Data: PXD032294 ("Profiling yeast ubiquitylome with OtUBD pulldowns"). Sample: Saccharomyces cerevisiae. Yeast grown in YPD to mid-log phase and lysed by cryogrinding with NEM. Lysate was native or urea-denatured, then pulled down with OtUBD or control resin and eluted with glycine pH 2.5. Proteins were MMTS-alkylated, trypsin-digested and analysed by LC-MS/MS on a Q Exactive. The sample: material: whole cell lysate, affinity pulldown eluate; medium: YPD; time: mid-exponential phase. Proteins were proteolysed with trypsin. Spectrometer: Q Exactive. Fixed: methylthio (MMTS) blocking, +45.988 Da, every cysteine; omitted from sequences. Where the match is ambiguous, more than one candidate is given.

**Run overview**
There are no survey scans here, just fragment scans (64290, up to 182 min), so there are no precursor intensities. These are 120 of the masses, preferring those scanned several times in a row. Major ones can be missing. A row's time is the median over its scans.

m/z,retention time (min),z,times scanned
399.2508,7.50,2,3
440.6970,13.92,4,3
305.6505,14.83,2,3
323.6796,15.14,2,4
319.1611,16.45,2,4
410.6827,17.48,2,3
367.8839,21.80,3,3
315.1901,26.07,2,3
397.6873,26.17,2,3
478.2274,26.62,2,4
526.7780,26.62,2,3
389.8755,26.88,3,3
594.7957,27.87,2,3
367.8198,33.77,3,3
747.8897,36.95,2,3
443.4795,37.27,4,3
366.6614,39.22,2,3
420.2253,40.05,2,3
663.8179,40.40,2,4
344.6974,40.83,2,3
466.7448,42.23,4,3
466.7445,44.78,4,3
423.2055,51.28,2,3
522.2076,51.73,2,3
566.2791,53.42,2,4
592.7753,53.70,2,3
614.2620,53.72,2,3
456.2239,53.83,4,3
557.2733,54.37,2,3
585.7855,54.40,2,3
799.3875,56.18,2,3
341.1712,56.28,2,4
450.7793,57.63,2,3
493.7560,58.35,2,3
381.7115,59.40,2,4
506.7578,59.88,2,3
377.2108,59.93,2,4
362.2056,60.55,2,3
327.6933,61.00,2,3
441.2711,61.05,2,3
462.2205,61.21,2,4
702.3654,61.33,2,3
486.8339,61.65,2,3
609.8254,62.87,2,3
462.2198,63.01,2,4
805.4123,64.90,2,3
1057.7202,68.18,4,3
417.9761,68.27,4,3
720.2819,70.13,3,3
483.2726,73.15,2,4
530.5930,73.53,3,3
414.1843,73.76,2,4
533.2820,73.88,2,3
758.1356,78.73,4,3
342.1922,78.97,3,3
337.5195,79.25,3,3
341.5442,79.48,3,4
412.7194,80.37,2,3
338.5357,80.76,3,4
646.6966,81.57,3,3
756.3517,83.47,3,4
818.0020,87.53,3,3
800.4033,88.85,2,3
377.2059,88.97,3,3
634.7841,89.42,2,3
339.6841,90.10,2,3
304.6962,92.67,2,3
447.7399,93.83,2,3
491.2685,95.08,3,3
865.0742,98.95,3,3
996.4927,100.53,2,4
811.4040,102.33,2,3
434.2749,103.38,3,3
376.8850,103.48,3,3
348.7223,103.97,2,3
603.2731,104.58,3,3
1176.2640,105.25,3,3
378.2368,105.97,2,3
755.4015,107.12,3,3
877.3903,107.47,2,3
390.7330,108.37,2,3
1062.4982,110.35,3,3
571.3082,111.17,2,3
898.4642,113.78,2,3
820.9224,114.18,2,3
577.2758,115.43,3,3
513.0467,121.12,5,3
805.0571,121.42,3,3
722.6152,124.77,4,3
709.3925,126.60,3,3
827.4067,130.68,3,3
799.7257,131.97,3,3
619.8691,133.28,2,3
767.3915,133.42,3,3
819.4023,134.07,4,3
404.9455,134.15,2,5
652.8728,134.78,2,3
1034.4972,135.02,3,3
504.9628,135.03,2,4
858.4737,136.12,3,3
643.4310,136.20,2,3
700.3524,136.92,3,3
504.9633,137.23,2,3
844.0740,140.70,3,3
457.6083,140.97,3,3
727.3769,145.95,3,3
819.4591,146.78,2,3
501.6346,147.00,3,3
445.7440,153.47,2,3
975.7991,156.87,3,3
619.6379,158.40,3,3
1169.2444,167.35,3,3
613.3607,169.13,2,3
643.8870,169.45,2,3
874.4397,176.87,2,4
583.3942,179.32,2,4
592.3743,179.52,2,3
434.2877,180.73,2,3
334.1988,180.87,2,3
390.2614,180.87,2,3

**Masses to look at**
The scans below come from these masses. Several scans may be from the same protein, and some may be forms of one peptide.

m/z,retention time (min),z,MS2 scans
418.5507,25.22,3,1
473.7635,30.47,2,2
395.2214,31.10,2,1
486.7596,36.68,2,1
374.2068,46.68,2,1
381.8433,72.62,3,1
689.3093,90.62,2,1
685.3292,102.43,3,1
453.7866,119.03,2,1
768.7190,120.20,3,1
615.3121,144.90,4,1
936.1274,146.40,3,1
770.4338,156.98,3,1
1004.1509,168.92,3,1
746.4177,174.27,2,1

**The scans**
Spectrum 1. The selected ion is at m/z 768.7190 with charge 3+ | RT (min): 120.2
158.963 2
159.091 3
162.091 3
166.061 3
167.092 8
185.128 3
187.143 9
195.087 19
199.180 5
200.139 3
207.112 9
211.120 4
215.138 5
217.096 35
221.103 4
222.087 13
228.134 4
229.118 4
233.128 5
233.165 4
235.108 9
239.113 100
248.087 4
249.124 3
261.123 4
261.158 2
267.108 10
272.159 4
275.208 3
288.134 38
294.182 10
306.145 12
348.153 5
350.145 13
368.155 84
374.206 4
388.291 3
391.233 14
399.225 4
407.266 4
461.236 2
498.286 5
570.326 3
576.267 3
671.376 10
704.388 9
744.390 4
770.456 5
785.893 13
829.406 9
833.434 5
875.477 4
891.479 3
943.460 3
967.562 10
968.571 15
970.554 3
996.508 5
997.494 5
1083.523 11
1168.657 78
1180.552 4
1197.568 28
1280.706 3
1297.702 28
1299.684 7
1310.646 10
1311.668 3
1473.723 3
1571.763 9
Labelled peaks: 207.112 a_2; 217.096 b_2-H2O; 235.108 b_2; 272.159 internal SAI; 275.208 y_2; 288.134 b_3-H2O; 306.145 b_3; 348.153 internal SPY; 374.206 internal PYI; 388.291 y_3; 461.236 internal SPYI; 704.388 y_6; 785.893 y_13²⁺; 829.406 y_14²⁺; 833.434 y_7; 943.460 y_16²⁺; 996.508 y_8; 1083.523 y_9; 1180.552 y_10-NH3; 1197.568 y_10; 1310.646 y_11; 1473.723 y_12
Assignment: FSAILDSPYINSYESNDIKK
Estimated confidence: 0.99
Source protein: Low affinity K(+) transporter 1 (KCH1, P47114)

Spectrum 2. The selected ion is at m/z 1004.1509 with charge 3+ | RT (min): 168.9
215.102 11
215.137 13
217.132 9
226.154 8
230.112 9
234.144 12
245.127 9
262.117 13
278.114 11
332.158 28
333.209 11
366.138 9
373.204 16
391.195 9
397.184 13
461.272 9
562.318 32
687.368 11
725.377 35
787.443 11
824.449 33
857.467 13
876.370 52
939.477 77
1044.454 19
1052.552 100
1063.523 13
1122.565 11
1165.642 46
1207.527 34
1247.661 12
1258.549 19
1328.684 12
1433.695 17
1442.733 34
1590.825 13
Labelled peaks: 215.102 b_2; 217.132 internal PF-CO; 230.112 internal TQ; 234.144 y_2; 245.127 internal PF; 262.117 internal FGG; 278.114 internal GGY; 332.158 internal PFS; 333.209 y_3; 391.195 internal GGYI; 461.272 y_4; 562.318 y_5; 725.377 y_6; 824.449 y_7; 939.477 y_8; 1052.552 y_9; 1165.642 y_10; 1258.549 b_12; 1328.684 y_11; 1442.733 y_13
Assignment: DVPFSLNSDDPAYFGGYILDVYTQVSK
Estimated confidence: 0.99
Source protein: Adenine deaminase (AAH1, P53909)

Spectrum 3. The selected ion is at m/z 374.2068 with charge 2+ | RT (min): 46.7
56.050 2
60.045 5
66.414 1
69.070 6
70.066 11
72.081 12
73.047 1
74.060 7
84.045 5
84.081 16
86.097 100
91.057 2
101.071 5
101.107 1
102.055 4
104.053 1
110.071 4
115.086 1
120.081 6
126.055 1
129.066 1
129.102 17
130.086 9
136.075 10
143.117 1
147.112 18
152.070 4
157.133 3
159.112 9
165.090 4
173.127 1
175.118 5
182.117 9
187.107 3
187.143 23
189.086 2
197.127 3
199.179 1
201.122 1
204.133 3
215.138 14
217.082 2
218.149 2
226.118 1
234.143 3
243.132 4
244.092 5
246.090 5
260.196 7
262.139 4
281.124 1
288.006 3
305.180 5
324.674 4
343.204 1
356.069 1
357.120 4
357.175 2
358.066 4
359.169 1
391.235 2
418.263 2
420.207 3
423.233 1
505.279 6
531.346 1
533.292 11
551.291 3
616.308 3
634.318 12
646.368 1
Labelled peaks: 72.081 V immonium; 84.045 E-H2O immonium; 84.081 K-NH3 immonium; 86.097 L/I immonium; 101.107 K immonium; 102.055 E immonium; 104.053 M immonium; 129.102 y_1-H2O; 130.086 y_1-NH3; 143.117 a_2; 147.112 y_1; 260.196 y_2; 324.674 y_6²⁺; 357.175 b_4; 391.235 y_3
Assignment: VAEGMIK
Estimated confidence: 0.95
Source protein: Serine/threonine-protein phosphatase 2A activator 2 (RRD2, Q12461)

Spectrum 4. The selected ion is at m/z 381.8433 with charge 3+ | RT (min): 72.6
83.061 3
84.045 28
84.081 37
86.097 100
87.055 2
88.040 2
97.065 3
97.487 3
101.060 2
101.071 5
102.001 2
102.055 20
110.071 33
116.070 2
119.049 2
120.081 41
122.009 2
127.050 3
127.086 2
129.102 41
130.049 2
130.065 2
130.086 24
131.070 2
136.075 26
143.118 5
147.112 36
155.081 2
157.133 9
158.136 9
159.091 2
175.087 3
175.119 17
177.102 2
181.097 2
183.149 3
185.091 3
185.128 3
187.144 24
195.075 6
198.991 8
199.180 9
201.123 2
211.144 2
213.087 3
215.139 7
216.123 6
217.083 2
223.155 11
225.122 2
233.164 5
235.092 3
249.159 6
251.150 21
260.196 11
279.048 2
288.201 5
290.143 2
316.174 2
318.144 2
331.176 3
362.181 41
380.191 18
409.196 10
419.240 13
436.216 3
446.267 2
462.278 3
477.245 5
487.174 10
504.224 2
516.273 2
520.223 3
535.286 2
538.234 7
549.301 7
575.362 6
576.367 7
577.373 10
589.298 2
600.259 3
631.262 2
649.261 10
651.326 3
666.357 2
Labelled peaks: 84.045 E-H2O immonium; 84.081 K-NH3 immonium; 86.097 L/I immonium; 102.055 E immonium; 110.071 H immonium; 129.102 y_1-H2O; 130.086 y_1-NH3; 147.112 y_1; 223.155 a_2; 251.150 b_2; 260.196 y_2; 279.048 internal EC; 362.181 b_3-H2O; 380.191 b_3; 409.196 y_3; 477.245 b_4; 520.223 y_4-H2O; 538.234 y_4; 649.261 y_5-H2O
Assignment: HIEPEECLK
Estimated confidence: 0.99
Source protein: Adenine deaminase (AAH1, P53909)

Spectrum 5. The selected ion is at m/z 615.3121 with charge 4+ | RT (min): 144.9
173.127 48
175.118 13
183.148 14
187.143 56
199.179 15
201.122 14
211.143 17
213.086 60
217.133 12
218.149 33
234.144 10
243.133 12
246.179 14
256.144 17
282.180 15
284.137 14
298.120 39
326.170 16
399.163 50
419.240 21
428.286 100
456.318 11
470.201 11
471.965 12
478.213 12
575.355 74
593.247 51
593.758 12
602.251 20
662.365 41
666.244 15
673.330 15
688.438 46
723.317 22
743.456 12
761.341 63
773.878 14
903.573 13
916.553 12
Labelled peaks: 201.122 y_2-NH3; 218.149 y_2; 282.180 internal PLA; 326.170 internal PDL; 428.286 y_4; 575.355 y_5; 593.247 b_10-H2O²⁺; 602.251 b_10²⁺; 666.244 b_5; 688.438 y_6; 723.317 b_12²⁺; 916.553 y_8
Assignment: CEHHLHLEGTLEPDLLFPLAK
Estimated confidence: 0.90
Source protein: Adenine deaminase (AAH1, P53909)

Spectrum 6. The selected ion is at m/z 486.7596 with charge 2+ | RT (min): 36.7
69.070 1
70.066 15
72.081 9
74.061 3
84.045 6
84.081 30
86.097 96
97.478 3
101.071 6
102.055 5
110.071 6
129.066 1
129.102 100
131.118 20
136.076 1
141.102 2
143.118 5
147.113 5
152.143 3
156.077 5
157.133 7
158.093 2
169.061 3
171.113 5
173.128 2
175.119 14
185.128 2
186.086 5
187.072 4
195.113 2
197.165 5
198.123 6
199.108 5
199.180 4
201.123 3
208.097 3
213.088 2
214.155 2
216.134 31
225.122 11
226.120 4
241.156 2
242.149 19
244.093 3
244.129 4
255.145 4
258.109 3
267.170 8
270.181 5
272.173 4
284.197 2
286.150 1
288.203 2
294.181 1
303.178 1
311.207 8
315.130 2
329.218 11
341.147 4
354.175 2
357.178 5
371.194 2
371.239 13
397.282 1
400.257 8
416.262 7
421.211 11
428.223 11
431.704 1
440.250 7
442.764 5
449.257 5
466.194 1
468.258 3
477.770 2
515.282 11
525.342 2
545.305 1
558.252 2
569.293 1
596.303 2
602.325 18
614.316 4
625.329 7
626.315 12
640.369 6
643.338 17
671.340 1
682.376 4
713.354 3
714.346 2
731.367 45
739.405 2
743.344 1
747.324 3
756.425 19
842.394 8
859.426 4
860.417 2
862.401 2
Labelled peaks: 84.045 E-H2O immonium; 86.097 L/I immonium; 101.071 Q immonium; 102.055 E immonium; 158.093 y_1-NH3; 175.119 y_1; 214.155 a_2; 225.122 b_2-NH3; 242.149 b_2; 288.203 y_2; 315.130 internal QEG; 357.178 y_6-H2O²⁺; 371.194 b_3; 416.262 y_3; 421.211 y_7-H2O²⁺; 545.305 y_4; 602.325 y_5; 713.354 y_6-H2O; 714.346 y_6-NH3; 731.367 y_6; 842.394 y_7-NH3; 859.426 y_7
Assignment: LQEGEQIR
Estimated confidence: 0.99
Source protein: NADPH-dependent diflavin oxidoreductase 1 (TAH18, Q12181)

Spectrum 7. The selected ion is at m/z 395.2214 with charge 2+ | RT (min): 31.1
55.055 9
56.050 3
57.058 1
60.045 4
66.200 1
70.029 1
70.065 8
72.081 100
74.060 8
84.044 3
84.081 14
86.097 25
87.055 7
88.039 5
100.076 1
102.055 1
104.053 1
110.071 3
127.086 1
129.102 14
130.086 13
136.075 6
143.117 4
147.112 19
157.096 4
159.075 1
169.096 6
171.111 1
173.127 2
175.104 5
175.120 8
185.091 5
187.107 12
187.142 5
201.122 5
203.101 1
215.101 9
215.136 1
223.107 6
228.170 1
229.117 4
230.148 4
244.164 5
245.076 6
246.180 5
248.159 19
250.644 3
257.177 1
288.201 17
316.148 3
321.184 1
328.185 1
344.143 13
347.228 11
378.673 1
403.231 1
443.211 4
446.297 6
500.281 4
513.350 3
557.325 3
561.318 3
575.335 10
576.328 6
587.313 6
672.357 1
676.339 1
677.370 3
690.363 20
Labelled peaks: 72.081 V immonium; 74.060 T immonium; 84.044 E-H2O immonium; 84.081 K-NH3 immonium; 88.039 D immonium; 102.055 E immonium; 129.102 y_1-H2O; 130.086 y_1-NH3; 147.112 y_1; 173.127 internal VT-CO; 187.107 a_2; 201.122 internal VT; 215.101 b_2; 215.136 y_4-NH3²⁺; 229.117 internal EV; 230.148 y_2-H2O; 245.076 internal DE; 248.159 y_2; 316.148 a_3; 328.185 internal EVV; 344.143 b_3; 347.228 y_3; 443.211 b_4; 446.297 y_4; 557.325 y_5-H2O; 575.335 y_5; 672.357 y_6-H2O; 690.363 y_6
Assignment: VDEVVTK
Estimated confidence: 0.99
Source protein: Adenine deaminase (AAH1, P53909)

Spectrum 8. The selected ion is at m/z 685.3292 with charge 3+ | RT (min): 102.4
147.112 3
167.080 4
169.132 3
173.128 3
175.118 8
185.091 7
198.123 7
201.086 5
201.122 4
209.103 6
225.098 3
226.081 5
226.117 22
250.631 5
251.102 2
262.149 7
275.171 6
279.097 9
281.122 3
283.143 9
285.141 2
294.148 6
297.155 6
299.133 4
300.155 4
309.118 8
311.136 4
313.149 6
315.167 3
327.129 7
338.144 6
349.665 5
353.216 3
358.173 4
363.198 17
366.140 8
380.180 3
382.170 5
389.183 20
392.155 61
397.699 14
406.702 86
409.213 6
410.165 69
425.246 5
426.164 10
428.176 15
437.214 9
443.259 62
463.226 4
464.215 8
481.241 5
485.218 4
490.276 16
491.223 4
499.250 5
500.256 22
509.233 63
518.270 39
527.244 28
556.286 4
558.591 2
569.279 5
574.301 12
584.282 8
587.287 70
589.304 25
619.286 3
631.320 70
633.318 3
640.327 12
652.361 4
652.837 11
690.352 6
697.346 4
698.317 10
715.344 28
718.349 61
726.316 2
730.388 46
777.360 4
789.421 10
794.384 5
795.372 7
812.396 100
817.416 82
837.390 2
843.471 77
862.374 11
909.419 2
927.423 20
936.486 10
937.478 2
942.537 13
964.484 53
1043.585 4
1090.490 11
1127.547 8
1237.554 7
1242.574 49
Labelled peaks: 175.118 y_1; 198.123 internal PQ-CO; 201.086 internal AE; 209.103 internal HA; 225.098 internal SH; 226.117 internal PQ; 250.631 y_4²⁺; 251.102 internal YD-CO; 262.149 y_2; 279.097 internal YD; 283.143 internal FY-CO; 285.141 y_5-H2O²⁺; 294.148 y_5²⁺; 300.155 internal AEV; 311.136 internal FY; 313.149 internal PQS; 338.144 internal HAE; 349.665 y_6-NH3²⁺; 358.173 y_6²⁺; 363.198 y_3; 397.699 y_7-H2O²⁺; 406.702 y_7²⁺; 409.213 b_8²⁺; 426.164 internal FYD; 428.176 internal DPQS; 437.214 internal VHAE; 464.215 y_8²⁺; 490.276 a_5; 500.256 y_4; 518.270 b_5; 569.279 y_5-H2O; 587.287 y_5; 589.304 b_6; 619.286 y_10²⁺; 690.352 a_7; 698.317 y_6-NH3; 715.344 y_6; 718.349 b_7; 789.421 a_8; 794.384 y_7-H2O; 795.372 y_7-NH3; 812.396 y_7; 817.416 b_8; 837.390 y_14²⁺; 909.419 y_8-H2O; 927.423 y_8; 936.486 a_9; 964.484 b_9; 1090.490 y_9; 1127.547 b_10; 1237.554 y_10; 1242.574 b_11
Assignment: [-17.0265]-QGLVHAEVFYDPQSHTSR
Estimated confidence: 0.99
Source protein: Adenine deaminase (AAH1, P53909)

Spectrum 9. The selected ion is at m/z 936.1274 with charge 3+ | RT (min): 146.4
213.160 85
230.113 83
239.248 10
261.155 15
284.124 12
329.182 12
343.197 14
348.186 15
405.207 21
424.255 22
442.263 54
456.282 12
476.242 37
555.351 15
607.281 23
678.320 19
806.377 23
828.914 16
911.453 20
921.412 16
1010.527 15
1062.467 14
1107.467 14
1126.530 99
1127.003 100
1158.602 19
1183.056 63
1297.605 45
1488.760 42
Labelled peaks: 213.160 b_2; 230.113 y_5-NH3²⁺; 261.155 y_2; 329.182 internal VTQ; 343.197 internal TQL; 348.186 y_3; 405.207 y_4; 424.255 b_4-H2O; 442.263 b_4; 476.242 y_5; 555.351 b_5; 607.281 y_6; 678.320 y_7; 806.377 y_8; 921.412 y_9; 1062.467 y_19²⁺; 1107.467 y_11; 1183.056 y_22²⁺; 1297.605 y_24²⁺
Assignment: IVTQLGANELFDRLEADDQAMAGSNK
Estimated confidence: 0.99
Source protein: NADPH-dependent diflavin oxidoreductase 1 (TAH18, Q12181)

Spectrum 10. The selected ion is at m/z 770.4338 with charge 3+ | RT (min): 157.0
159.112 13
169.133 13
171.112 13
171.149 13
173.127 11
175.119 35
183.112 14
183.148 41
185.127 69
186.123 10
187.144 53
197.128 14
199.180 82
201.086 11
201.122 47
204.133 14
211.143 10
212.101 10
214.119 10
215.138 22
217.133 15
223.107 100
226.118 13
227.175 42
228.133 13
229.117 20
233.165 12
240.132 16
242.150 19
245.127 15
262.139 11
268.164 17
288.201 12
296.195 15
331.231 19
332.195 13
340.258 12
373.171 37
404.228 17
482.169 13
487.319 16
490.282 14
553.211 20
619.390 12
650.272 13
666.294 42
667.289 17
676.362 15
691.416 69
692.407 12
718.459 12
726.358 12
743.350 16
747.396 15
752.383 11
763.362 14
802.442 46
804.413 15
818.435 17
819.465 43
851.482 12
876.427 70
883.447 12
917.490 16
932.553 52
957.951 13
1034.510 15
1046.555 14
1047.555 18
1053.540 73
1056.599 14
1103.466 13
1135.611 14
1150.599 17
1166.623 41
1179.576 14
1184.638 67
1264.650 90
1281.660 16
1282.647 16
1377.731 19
Labelled peaks: 171.149 a_2; 228.133 internal GVA; 331.231 y_3; 487.319 y_5; 619.390 b_6; 691.416 y_7; 718.459 b_7; 802.442 y_8-NH3; 819.465 y_8; 932.553 y_9; 1046.555 b_11-H2O; 1047.555 y_21-NH3²⁺; 1135.611 b_12; 1264.650 b_13; 1377.731 b_14
Assignment: VVGLHIVGDSSAEILQGFGVAIK
Estimated confidence: 0.90
Source protein: Glutathione reductase (GLR1, P41921)

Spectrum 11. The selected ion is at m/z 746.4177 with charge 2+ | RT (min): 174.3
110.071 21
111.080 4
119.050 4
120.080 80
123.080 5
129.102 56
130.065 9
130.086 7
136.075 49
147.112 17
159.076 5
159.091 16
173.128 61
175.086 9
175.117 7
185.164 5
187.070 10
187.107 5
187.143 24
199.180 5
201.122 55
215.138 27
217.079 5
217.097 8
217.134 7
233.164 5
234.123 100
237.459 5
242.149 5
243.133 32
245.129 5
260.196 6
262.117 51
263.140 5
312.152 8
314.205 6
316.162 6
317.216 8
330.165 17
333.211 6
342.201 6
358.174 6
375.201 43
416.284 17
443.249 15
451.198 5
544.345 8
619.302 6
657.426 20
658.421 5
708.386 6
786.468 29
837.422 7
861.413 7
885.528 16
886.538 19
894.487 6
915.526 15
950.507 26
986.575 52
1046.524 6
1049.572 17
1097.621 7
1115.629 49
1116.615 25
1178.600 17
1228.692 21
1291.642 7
Labelled peaks: 120.080 F immonium; 129.102 y_1-H2O; 130.086 y_1-NH3; 147.112 y_1; 173.128 a_2; 201.122 b_2; 314.205 b_3; 333.211 y_3; 342.201 internal LEV; 443.249 b_4; 708.386 y_6; 837.422 y_7; 950.507 y_8; 1046.524 b_9; 1049.572 y_9; 1178.600 y_10
Assignment: SILEVLEDFISVK
Estimated confidence: 0.99
Source protein: NADPH-dependent diflavin oxidoreductase 1 (TAH18, Q12181)

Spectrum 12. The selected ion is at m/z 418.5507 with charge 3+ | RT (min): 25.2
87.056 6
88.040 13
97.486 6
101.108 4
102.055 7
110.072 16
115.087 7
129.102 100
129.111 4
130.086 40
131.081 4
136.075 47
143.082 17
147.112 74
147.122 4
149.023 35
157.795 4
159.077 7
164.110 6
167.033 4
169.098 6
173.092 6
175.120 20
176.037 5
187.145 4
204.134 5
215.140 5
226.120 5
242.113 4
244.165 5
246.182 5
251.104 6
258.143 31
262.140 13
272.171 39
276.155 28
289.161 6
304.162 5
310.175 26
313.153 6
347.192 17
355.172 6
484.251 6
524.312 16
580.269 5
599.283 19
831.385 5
Labelled peaks: 87.056 N immonium; 88.040 D immonium; 101.108 a_1; 102.055 E immonium; 129.102 b_2²⁺; 130.086 y_1-NH3; 136.075 Y immonium; 147.112 y_1; 187.145 internal TI-CO; 215.140 internal TI; 258.143 internal KE; 310.175 y_2; 524.312 y_4; 831.385 b_7
Assignment: KKENDDTIYK
Estimated confidence: 0.99
Source protein: Low affinity K(+) transporter 1 (KCH1, P47114)

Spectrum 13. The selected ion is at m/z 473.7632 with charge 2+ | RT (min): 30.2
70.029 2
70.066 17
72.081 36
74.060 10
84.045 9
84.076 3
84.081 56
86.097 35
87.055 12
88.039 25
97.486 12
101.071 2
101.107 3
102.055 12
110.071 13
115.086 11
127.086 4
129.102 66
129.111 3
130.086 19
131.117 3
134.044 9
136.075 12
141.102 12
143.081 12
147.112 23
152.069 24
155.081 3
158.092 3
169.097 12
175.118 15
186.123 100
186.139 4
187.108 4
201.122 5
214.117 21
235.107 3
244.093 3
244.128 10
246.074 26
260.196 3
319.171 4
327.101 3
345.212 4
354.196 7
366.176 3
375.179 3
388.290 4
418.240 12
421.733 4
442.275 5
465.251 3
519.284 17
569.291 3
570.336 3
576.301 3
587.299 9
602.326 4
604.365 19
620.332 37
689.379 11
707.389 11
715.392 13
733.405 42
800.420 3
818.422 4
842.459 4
Labelled peaks: 72.081 V immonium; 74.060 T immonium; 84.045 E-H2O immonium; 84.081 K-NH3 immonium; 86.097 L/I immonium; 87.055 a_1; 88.039 D immonium; 101.107 K immonium; 102.055 E immonium; 129.102 y_1-H2O; 130.086 y_1-NH3; 147.112 y_1; 186.123 a_2; 214.117 b_2; 260.196 y_2; 388.290 y_3; 465.251 p-NH3²⁺; 604.365 y_5; 715.392 y_6-H2O; 733.405 y_6; 800.420 b_7
Assignment: NVETDKLK
Estimated confidence: 0.95
Source protein: Glutathione reductase (GLR1, P41921)

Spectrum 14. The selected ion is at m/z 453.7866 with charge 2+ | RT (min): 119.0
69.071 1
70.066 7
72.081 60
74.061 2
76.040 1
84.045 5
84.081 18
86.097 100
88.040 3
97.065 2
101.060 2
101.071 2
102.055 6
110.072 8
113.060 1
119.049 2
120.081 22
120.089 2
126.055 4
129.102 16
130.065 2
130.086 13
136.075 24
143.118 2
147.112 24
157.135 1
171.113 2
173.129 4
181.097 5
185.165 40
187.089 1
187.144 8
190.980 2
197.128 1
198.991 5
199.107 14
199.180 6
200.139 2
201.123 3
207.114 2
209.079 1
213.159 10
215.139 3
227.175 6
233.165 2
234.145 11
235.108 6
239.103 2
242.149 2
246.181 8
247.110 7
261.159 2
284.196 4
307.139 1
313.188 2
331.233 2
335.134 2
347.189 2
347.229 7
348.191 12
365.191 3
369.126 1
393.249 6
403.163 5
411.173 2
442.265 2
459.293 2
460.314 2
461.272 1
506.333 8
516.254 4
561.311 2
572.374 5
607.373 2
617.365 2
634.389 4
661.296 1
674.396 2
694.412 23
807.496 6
Labelled peaks: 72.081 V immonium; 84.081 K-NH3 immonium; 86.097 L/I immonium; 120.081 F immonium; 129.102 y_1-H2O; 130.086 y_1-NH3; 147.112 y_1; 173.129 internal LS-CO; 185.165 a_2; 199.180 internal LL-CO; 201.123 internal LS; 207.114 internal SF-CO; 213.159 b_2; 227.175 internal LL; 233.165 internal FL-CO; 234.145 y_2; 235.108 internal SF; 261.159 internal FL; 347.229 y_3; 348.191 internal LSF; 460.314 y_4; 461.272 internal LSFL; 694.412 y_6; 807.496 y_7
Assignment: VLSFLLSK
Estimated confidence: 0.99
Source protein: NADPH-dependent diflavin oxidoreductase 1 (TAH18, Q12181)

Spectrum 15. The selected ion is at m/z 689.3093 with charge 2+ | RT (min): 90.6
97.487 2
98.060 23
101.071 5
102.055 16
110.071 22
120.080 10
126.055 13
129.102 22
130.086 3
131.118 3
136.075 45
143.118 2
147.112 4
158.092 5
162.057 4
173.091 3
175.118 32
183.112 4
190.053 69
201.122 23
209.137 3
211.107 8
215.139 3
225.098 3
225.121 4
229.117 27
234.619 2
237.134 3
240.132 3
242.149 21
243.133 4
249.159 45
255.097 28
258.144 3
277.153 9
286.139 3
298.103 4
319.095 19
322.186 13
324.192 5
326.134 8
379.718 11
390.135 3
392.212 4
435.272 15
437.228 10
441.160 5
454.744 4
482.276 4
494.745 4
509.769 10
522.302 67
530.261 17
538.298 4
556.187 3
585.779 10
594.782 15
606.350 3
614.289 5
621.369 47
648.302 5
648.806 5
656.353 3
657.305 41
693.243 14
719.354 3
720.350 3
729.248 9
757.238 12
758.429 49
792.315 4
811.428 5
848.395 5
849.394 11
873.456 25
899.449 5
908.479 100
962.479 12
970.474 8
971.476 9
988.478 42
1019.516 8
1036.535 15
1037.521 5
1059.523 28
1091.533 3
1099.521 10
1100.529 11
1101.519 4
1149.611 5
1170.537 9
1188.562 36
Labelled peaks: 102.055 E immonium; 110.071 H immonium; 120.080 F immonium; 158.092 y_1-NH3; 162.057 a_1; 175.118 y_1; 183.112 internal SL-H2O; 190.053 b_1; 201.122 internal SL; 209.137 internal HV-CO; 237.134 internal HV; 255.097 b_2-CH4SO; 319.095 b_2; 322.186 y_2; 326.134 b_3-CH4SO; 379.718 y_6²⁺; 390.135 b_3; 435.272 y_3; 437.228 y_7²⁺; 441.160 b_4-CH4SO; 494.745 y_8²⁺; 522.302 y_4; 530.261 y_9²⁺; 556.187 b_5-CH4SO; 585.779 y_10-H2O²⁺; 594.782 y_10²⁺; 621.369 y_5; 657.305 p-CH4SO²⁺; 693.243 b_6-CH4SO; 729.248 a_6; 757.238 b_6; 758.429 y_6; 792.315 b_7-CH4SO; 873.456 y_7; 970.474 y_8-H2O; 971.476 y_8-H2O+i; 988.478 y_8; 1059.523 y_9; 1188.562 y_10
Assignment: [+42.0106]-M[+15.9949]EADDHVSLFR
Estimated confidence: 0.99
Source protein: Vacuolar protein sorting-associated protein 68 (VPS68, Q12016)

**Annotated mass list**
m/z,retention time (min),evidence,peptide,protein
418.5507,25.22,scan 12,KKENDDTIYK,KCH1
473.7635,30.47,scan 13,NVETDKLK,GLR1
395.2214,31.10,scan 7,VDEVVTK,AAH1
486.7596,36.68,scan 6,LQEGEQIR,TAH18
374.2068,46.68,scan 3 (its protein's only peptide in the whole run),VAEGMIK,RRD2 (rests on one peptide)
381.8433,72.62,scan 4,HIEPEECLK,AAH1
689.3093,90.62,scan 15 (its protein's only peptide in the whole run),[+42.0106]-M[+15.9949]EADDHVSLFR,VPS68 (rests on one peptide)
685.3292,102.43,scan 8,[-17.0265]-QGLVHAEVFYDPQSHTSR,AAH1
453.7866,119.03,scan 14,VLSFLLSK,TAH18
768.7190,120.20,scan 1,FSAILDSPYINSYESNDIKK,KCH1
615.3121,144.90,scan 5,CEHHLHLEGTLEPDLLFPLAK,AAH1
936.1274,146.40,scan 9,IVTQLGANELFDRLEADDQAMAGSNK,TAH18
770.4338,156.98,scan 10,VVGLHIVGDSSAEILQGFGVAIK,GLR1
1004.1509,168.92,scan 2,DVPFSLNSDDPAYFGGYILDVYTQVSK,AAH1
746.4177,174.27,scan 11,SILEVLEDFISVK,TAH18

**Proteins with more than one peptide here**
- Scans 1 and 12: 2 peptides of Low affinity K(+) transporter 1 (KCH1, P47114). These scans cover residues 276-285 and 363-382 of its 497 residues.
- Scans 2, 4, 5, 7 and 8: 5 peptides of Adenine deaminase (AAH1, P53909). These scans cover residues 13-33, 94-111, 146-154, 277-303 and 338-344 of its 347 residues.
- Scans 6, 9, 11 and 14: 4 peptides of NADPH-dependent diflavin oxidoreductase 1 (TAH18, Q12181). These scans cover residues 125-150, 167-174, 385-397 and 454-461 of its 623 residues.
- Scans 10 and 13: 2 peptides of Glutathione reductase (GLR1, P41921). These scans cover residues 267-274 and 435-457 of its 483 residues.